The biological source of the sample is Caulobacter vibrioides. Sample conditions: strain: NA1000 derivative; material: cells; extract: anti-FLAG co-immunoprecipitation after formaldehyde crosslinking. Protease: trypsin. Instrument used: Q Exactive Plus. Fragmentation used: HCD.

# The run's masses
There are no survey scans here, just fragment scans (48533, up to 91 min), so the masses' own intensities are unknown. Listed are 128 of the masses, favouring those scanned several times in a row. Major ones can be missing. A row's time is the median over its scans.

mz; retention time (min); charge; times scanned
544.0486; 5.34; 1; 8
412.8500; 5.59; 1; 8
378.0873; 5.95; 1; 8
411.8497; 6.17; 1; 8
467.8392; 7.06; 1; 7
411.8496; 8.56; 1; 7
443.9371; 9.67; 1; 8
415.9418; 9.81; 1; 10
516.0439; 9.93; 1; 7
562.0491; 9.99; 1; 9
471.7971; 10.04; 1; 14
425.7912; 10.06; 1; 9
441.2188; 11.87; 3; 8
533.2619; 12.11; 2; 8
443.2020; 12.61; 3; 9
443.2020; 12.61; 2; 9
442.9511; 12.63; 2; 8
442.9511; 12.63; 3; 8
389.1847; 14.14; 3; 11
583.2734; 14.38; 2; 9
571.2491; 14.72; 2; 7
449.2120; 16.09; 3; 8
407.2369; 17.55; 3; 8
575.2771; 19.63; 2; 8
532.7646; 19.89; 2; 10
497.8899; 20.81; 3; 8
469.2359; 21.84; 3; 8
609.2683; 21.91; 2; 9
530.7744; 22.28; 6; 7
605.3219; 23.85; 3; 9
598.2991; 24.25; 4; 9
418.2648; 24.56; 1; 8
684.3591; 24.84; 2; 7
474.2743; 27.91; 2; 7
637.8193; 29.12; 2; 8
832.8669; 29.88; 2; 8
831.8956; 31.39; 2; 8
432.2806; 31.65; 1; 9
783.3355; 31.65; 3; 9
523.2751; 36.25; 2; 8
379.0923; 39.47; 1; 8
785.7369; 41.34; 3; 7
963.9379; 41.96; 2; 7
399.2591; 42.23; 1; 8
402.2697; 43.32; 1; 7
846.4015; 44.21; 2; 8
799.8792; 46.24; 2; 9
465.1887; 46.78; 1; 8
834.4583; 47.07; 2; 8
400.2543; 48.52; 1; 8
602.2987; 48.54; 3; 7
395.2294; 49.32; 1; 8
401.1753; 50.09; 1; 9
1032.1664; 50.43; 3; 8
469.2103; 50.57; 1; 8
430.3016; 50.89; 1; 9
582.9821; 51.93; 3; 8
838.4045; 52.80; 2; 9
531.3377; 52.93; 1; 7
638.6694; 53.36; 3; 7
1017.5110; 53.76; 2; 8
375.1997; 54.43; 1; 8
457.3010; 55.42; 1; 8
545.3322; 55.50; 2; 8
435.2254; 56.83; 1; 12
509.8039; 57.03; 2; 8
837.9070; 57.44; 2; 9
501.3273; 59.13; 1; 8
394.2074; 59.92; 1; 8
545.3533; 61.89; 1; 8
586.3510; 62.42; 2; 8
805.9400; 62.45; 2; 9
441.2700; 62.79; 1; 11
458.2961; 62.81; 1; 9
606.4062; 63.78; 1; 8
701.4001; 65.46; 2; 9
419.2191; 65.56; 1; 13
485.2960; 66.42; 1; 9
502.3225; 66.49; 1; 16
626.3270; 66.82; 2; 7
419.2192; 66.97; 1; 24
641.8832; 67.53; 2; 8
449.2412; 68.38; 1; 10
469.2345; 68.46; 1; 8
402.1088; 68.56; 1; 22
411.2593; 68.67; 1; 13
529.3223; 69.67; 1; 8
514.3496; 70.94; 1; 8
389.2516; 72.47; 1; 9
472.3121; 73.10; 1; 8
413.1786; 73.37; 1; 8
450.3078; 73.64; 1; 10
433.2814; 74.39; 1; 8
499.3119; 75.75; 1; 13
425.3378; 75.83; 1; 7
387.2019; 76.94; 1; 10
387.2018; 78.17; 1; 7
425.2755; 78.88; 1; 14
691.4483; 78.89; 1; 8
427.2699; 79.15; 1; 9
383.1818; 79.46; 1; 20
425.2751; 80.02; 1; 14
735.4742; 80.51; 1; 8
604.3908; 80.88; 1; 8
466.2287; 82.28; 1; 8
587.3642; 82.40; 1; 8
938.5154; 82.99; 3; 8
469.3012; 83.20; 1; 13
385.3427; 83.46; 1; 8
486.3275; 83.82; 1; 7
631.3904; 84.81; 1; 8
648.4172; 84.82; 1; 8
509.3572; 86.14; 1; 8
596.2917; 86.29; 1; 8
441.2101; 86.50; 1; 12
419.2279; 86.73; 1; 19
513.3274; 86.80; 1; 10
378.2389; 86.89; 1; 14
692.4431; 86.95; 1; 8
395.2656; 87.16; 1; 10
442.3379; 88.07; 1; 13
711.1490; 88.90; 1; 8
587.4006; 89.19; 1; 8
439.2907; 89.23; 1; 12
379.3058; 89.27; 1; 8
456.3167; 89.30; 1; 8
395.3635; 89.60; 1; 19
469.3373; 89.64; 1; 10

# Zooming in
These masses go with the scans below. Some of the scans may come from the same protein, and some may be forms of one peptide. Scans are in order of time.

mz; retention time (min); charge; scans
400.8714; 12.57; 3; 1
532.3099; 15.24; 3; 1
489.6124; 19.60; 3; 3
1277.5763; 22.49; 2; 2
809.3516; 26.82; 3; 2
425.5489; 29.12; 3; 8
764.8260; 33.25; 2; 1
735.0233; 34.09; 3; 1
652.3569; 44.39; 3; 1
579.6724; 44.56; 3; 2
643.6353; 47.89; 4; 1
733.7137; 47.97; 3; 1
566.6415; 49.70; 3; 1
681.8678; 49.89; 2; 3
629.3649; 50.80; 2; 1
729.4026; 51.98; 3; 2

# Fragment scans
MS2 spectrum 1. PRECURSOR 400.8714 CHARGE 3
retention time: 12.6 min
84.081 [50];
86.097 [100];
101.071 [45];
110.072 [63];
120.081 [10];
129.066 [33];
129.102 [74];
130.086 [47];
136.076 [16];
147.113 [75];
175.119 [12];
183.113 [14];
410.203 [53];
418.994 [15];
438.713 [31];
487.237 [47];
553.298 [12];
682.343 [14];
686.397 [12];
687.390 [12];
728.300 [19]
First choice: GAVPGHEGSYVK (confident, 99%)
From: Large ribosomal subunit protein uL3 (rplC, Q9A8V3)
Peak labels:
y1	147.113
y1-H2O	129.102
imm. H	110.072
y7(2+)	410.203
imm. K-NH3	84.081
y1-NH3	130.086
y9(2+)	487.237
a2	101.071
b2	129.066
y8(2+)	438.713
imm. Y	136.076
y6	682.343
y5	553.298

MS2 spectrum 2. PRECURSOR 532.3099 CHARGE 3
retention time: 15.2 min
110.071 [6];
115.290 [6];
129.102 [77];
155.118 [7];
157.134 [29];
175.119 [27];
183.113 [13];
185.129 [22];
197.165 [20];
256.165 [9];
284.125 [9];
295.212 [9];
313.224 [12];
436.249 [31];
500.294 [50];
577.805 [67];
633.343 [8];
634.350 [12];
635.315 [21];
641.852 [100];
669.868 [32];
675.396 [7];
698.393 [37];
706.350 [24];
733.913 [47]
First choice: KALPADAPRPGAFRK (probable, 90%)
From: Large ribosomal subunit protein uL3 (rplC, Q9A8V3)
Peak labels:
y12(2+)	641.852
y1-H2O	129.102
y9(2+)	500.294
y14(2+)	733.913
y13(2+)	698.393
internal-AL-CO	157.134
internal-AL	185.129
b2-NH3	183.113
b3	313.224
internal-PAD	284.125
b3-H2O	295.212
y12-NH3(2+)	633.343
y6	675.396

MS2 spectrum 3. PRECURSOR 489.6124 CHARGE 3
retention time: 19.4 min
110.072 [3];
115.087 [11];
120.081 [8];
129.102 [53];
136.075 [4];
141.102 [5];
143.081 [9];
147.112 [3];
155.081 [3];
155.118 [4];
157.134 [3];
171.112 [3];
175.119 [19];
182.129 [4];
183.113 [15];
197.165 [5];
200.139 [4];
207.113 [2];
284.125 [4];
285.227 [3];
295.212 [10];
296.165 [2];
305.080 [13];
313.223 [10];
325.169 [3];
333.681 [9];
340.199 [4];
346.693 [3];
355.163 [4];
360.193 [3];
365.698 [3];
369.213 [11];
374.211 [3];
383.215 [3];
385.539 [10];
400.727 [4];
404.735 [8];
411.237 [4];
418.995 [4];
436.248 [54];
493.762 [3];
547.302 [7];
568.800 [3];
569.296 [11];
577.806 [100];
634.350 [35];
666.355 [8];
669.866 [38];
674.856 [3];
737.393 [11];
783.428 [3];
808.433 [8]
Relative to scan 2, the neutral mass is about 128.09 Da lighter. Shared peaks include scan 2's b3. Moved by the same mass, divided by the ion's charge: scan 2's y6 to 547.302 (y5 here), y9(2+) to 436.248 (y8(2+) here), y12(2+) to 577.806 (y11(2+) here), y13(2+) to 634.350 (y12(2+) here), y14(2+) to 669.866 (y13(2+) here).
First choice: KALPADAPRPGAFR (confident, 99%)
From: Large ribosomal subunit protein uL3 (rplC, Q9A8V3)
Peak labels:
y11(2+)	577.806
y8(2+)	436.248
y13(2+)	669.866
y12(2+)	634.350
y1	175.119
b2-NH3	183.113
y11-NH3(2+)	569.296
b3-H2O	295.212
b3	313.223
y11(3+)	385.539
imm. F	120.081
y5	547.302
b2-H2O	182.129
y7(2+)	400.727
internal-PAD	284.125
b2	200.139
internal-PADA	355.163
y7-NH3	783.428
y9(2+)	493.762
a3	285.227
y11-H2O(2+)	568.800
internal-PG	155.081

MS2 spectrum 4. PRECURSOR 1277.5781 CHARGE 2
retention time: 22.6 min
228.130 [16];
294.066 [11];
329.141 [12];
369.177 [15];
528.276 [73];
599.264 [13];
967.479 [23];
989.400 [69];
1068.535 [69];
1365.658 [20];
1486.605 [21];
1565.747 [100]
First choice: KAGEAAPAAAETPAEEAPAAETEEGEG (possible, 60%)
From: Large ribosomal subunit protein uL3 (rplC, Q9A8V3), if the peptide is right
Peak labels:
b17	1565.747
b6	528.276
b12	1068.535
y10	989.400
b11	967.479
y15	1486.605
b15	1365.658
b4-NH3	369.177
internal-PAAETE	599.264
internal-AGEA	329.141

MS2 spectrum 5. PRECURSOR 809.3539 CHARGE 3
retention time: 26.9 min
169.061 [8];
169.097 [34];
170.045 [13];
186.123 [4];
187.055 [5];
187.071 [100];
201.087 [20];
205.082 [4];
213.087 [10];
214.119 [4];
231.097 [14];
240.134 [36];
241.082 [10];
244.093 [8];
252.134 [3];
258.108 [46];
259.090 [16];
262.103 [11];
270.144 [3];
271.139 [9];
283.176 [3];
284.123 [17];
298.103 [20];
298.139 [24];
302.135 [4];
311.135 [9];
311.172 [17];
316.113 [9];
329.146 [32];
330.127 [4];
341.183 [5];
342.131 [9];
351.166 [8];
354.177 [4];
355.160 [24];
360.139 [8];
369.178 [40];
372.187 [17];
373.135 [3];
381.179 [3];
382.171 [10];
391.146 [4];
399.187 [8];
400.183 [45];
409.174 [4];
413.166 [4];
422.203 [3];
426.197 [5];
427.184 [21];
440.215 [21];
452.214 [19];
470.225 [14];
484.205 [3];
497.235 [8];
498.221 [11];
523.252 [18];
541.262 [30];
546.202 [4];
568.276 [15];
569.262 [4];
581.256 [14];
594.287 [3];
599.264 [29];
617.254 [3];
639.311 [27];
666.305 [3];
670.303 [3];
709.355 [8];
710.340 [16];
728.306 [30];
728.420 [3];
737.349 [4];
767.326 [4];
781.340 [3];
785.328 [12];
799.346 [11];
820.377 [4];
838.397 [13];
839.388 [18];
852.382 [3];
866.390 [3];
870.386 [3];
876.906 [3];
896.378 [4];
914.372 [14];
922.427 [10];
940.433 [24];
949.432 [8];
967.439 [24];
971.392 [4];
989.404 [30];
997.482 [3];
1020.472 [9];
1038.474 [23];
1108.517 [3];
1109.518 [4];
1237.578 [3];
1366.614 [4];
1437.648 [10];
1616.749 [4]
First choice: AGEAAPAAAETPAEEAPAAETEEGEG (confident, 99%)
From: Large ribosomal subunit protein uL3 (rplC, Q9A8V3)
Peak labels:
y2-H2O	187.071
b3	258.108
b5	400.183
internal-EAAP	369.178
internal-AAP	240.134
b4	329.146
internal-PAAAET	541.262
y10	989.404
internal-PAAETE	599.264
b8	639.311
internal-PAE	298.139
b11	940.433
internal-PAAAE	440.215
internal-PAEE	427.184
internal-EEG-H2O	298.103
b10	839.388
a5	372.187
internal-AET-H2O	284.123
internal-AAPA	311.172
b9	710.340
b7	568.276
internal-PAAET	470.225
y3	262.103
internal-PAEEA	498.221
b11-H2O	922.427
b5-H2O	382.171
b16	1437.648
internal-EEG	316.113
b4-H2O	311.135
internal-ETE-H2O	342.131
internal-ETE	360.139
b6	497.235
internal-AETP	399.187
y3-H2O	244.093
y2	205.082
y10-H2O	971.392
internal-AAA	214.119
y4	391.146
b15	1366.614
internal-AEE	330.127
internal-AET	302.135
b13 13C	1109.518
internal-TPA	270.144
b13	1108.517
internal-TPA-H2O	252.134
b14	1237.578
y4-H2O	373.135

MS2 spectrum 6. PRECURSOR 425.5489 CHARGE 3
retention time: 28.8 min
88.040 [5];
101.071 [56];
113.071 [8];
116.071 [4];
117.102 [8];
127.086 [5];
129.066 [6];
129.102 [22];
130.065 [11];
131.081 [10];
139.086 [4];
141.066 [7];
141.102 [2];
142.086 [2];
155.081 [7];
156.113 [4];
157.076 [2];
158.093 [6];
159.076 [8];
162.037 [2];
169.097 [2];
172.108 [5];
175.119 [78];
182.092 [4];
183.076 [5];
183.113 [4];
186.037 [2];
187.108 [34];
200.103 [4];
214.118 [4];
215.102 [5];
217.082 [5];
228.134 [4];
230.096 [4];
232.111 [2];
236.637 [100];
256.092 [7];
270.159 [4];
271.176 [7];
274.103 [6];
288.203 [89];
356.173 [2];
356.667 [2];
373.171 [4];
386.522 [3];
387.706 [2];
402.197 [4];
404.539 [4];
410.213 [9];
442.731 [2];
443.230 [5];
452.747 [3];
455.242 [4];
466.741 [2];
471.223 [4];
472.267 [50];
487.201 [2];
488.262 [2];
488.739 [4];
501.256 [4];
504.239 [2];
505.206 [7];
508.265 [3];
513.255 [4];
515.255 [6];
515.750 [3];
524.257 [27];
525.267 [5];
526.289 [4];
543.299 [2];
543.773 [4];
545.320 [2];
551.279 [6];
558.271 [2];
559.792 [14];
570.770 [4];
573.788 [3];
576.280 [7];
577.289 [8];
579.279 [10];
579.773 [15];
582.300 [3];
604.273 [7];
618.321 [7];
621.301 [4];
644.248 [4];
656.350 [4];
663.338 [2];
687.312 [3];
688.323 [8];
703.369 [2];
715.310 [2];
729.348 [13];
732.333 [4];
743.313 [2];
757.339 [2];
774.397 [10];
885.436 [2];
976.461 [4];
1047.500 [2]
First choice: KWWSSGVGDPR (unlikely, 25%)
From: Acyl-CoA dehydrogenase (CCNA_00726, A0A0H3C5E8), if the peptide is right
Peak labels:
y1	175.119
b2(2+)	158.093
imm. D	88.040
y5-H2O	525.267
b3	501.256
b6	732.333
y6-H2O	582.300
y5	543.299
y8-NH3	757.339
b6-NH3	715.310

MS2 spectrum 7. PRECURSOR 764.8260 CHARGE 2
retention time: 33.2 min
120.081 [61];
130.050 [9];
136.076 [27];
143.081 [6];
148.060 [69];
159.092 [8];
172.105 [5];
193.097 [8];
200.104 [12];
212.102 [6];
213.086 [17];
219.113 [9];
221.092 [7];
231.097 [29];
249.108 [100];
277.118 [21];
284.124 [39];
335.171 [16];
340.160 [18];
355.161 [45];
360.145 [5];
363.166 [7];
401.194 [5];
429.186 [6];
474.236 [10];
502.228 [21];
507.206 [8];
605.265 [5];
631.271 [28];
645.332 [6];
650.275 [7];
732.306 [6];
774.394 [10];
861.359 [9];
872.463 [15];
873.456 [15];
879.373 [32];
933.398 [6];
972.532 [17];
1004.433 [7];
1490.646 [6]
First choice: AAGYESAPGEAFETE (confident, 99%)
From: HD family metal-dependent phosphohydrolase (CCNA_03892, A0A0H3ICY6)
Peak labels:
y2	249.108
y1	148.060
imm. F	120.081
internal-APGE	355.161
internal-PGE	284.124
y8	879.373
y2-H2O	231.097
internal-PGEAFE	631.271
imm. Y	136.076
internal-PGEAF	502.228
internal-FE	277.118
a4	335.171
b3	200.104
y8-H2O	861.359
y1-H2O	130.050
internal-AF	219.113
internal-GY-CO	193.097
y4-H2O	507.206
internal-GY	221.092
b11	1004.433
b7	650.275
b4	363.166
b2	143.081
b10	933.398
a3	172.105

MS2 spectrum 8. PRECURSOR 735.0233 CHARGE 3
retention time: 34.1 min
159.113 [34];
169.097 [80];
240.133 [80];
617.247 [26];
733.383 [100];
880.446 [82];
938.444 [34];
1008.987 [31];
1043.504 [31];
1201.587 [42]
First choice: VSAADTEAEKGTYFSAESALR (probable, 90%)
From: Uncharacterized protein (CCNA_01084, A0A0H3C8L3)
Peak labels:
y7	733.383
y8	880.446
b2-H2O	169.097
b3-H2O	240.133
y11	1201.587
a2	159.113
y9	1043.504
y19(2+)	1008.987

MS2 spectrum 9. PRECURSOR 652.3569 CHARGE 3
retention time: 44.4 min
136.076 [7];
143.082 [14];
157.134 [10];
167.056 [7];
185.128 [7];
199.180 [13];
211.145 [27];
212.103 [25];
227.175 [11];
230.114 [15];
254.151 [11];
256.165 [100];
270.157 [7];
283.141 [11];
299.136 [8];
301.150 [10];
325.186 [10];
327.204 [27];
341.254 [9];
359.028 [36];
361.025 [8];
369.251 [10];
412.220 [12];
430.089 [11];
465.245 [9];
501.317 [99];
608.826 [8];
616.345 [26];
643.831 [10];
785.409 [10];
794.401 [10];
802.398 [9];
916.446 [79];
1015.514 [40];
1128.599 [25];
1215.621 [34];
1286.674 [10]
First choice: AALLAASAASLVNADDPKTR (confident, 99%)
From: HemY domain membrane protein (CCNA_00073, A0A0H3C3P8)
Peak labels:
b3	256.165
y4	501.317
y8	916.446
y9	1015.514
y11	1215.621
internal-LVN	327.204
y5	616.345
internal-AAS-H2O	212.103
y10	1128.599
internal-AAS	230.114
b2	143.082
internal-LL-CO	199.180
internal-LL	227.175
b4	369.251
internal-AL-CO	157.134
y16-NH3(2+)	785.409
y12	1286.674
internal-AASA	301.150
y12(2+)	643.831
y7	802.398
a4	341.254
internal-AL	185.128

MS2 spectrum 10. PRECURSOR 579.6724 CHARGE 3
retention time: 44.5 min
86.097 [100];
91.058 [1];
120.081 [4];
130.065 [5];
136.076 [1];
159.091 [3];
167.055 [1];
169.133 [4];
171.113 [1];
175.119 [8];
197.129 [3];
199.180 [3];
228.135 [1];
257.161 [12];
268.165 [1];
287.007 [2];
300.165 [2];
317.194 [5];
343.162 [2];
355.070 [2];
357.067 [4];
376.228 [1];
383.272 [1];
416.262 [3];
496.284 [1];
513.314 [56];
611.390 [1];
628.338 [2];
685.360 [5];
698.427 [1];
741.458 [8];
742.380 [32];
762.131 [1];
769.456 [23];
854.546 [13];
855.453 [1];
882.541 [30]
First choice: LLRVESALIGGDPVAAR (confident, 99%)
From: HemY domain membrane protein (CCNA_00073, A0A0H3C3P8)
Peak labels:
imm. L/I	86.097
y5	513.314
y8	742.380
b8	882.541
b7	769.456
a8	854.546
y5(2+)	257.161
a7	741.458
y1	175.119
y7	685.360
y3	317.194
internal-PV-CO	169.133
y4	416.262
internal-PV	197.129
a2	199.180
y6	628.338
internal-IGGD	343.162
y3-NH3	300.165
y9	855.453
internal-IG	171.113
b6	698.427
b5	611.390
internal-PVA	268.165
y5-NH3	496.284
b3	383.272
internal-IGG	228.135
b7-H2O(2+)	376.228

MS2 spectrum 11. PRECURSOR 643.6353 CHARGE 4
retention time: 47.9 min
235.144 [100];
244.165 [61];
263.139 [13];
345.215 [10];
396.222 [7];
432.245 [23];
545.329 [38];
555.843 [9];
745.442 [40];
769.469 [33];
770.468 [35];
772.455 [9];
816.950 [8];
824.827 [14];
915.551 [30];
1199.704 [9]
First choice: VYSSIKDLKPIKNGLGISILSTPK (probable, 90%)
From: Small ribosomal subunit protein uS8 (rpsH, B8H4E8)
Peak labels:
a2	235.144
y2	244.165
y7	745.442
y5	545.329
y22(3+)	770.468
y15(2+)	769.469
y9	915.551
y4	432.245
y23(3+)	824.827
b2	263.139
y3	345.215
b14(2+)	772.455
y12	1199.704

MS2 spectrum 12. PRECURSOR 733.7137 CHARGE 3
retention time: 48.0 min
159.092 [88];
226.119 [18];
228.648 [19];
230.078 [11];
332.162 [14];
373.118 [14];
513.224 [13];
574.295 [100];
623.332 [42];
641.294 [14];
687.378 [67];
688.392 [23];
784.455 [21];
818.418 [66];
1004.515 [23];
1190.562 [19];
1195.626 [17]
First choice: KQLAIETPQADWMIAEQAR (probable, 90%)
From: 5-formyltetrahydrofolate cyclo-ligase (CCNA_03354, A0A0H3CBD3)
Peak labels:
y5	574.295
imm. W	159.092
y6	687.378
y7	818.418
b7	784.455
y10	1190.562
internal-PQ	226.119
b11	1195.626

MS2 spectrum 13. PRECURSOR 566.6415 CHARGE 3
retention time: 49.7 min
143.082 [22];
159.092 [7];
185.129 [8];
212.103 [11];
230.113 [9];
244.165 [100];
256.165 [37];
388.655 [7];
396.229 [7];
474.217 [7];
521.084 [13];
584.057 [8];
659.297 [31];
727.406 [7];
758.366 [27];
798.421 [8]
Compared with scan 9, the neutral mass is about 257.15 Da lighter. The peaks in common include scan 9's b2 and b3. Moved by the same mass: that scan's y4 to 244.165 (y2 here), y8 to 659.297 (y6 here), y9 to 758.366 (y7 here).
First choice: AALLAASAASLVNADDPK (probable, 90%)
From: HemY domain membrane protein (CCNA_00073, A0A0H3C3P8)
Peak labels:
y2	244.165
b3	256.165
y6	659.297
y7	758.366
b2	143.082
internal-AAS-H2O	212.103
internal-AAS	230.113
internal-AL	185.129
y4	474.217

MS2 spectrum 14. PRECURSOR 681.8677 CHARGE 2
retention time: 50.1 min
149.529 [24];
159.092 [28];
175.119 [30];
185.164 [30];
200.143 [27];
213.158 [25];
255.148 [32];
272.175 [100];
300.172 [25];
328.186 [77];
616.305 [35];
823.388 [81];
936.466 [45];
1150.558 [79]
First choice: VLDVLADEGYIR (probable, 90%)
From: Small ribosomal subunit protein uS8 (rpsH, B8H4E8)
Peak labels:
y7	823.388
y10	1150.558
b3	328.186
y8	936.466
a2	185.164
y1	175.119
b2	213.158

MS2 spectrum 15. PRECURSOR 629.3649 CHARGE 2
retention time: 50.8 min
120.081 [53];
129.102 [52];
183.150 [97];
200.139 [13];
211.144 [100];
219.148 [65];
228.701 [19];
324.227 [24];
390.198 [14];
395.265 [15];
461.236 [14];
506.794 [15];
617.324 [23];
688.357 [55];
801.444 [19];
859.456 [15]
First choice: FVPLLAGVAKDQ (probable, 90%)
From: Protein-L-isoaspartate O-methyltransferase (pcm, B8GX51)
Peak labels:
internal-PL	211.144
internal-PL-CO	183.150
a2	219.148
y7	688.357
imm. F	120.081
internal-PLL	324.227
y6	617.324
y8	801.444
internal-PLLA	395.265
y4	461.236
y3	390.198
internal-AK	200.139

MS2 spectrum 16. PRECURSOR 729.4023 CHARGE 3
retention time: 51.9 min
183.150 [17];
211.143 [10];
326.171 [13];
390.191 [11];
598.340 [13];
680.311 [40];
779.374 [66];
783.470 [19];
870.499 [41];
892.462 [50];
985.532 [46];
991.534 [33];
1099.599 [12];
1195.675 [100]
First choice: HAQQSQVLVPLDSPGIEIVR (probable, 90%)
From: Acyl-CoA dehydrogenase (CCNA_00726, A0A0H3C5E8)
Peak labels:
y11	1195.675
b7	779.374
b8	892.462
y9	985.532
y8	870.499
b6	680.311
b9	991.534
y7	783.470
internal-PL-CO	183.150
y11(2+)	598.340
internal-PLD	326.171
b7(2+)	390.191
internal-PL	211.143

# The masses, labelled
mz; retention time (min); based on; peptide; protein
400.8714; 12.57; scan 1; GAVPGHEGSYVK; rplC
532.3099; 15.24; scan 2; KALPADAPRPGAFRK; rplC
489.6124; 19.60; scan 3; KALPADAPRPGAFR; rplC
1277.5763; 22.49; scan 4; KAGEAAPAAAETPAEEAPAAETEEGEG (uncertain); rplC, if the peptide is right
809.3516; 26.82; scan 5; AGEAAPAAAETPAEEAPAAETEEGEG; rplC
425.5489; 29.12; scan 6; KWWSSGVGDPR (only a guess); Acyl-CoA dehydrogenase (A0A0H3C5E8), if the peptide is right
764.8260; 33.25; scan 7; AAGYESAPGEAFETE; HD family metal-dependent phosphohydrolase (A0A0H3ICY6)
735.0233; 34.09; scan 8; VSAADTEAEKGTYFSAESALR; Uncharacterized protein (A0A0H3C8L3)
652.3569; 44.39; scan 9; AALLAASAASLVNADDPKTR; HemY domain membrane protein (A0A0H3C3P8)
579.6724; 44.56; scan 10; LLRVESALIGGDPVAAR; HemY domain membrane protein (A0A0H3C3P8)
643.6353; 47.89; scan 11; VYSSIKDLKPIKNGLGISILSTPK; rpsH
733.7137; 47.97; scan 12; KQLAIETPQADWMIAEQAR; 5-formyltetrahydrofolate cyclo-ligase (A0A0H3CBD3)
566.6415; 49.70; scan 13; AALLAASAASLVNADDPK; HemY domain membrane protein (A0A0H3C3P8)
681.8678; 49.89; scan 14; VLDVLADEGYIR; rpsH
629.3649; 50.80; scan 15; FVPLLAGVAKDQ; pcm
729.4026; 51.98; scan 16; HAQQSQVLVPLDSPGIEIVR; Acyl-CoA dehydrogenase (A0A0H3C5E8)

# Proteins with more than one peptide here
- Scans 1, 2, 3 and 5: 4 peptides of Large ribosomal subunit protein uL3 (rplC, Q9A8V3). These scans cover residues 197-208 and 215-255 of its 255 residues. Scan 4 may belong here too.
- Scans 9, 10 and 13: 3 peptides of HemY domain membrane protein (CCNA_00073, A0A0H3C3P8). These scans cover residues 229-248 and 336-352 of its 511 residues.
- Scans 11 and 14: 2 peptides of Small ribosomal subunit protein uS8 (rpsH, B8H4E8). These scans cover residues 36-47 and 87-110 of its 132 residues.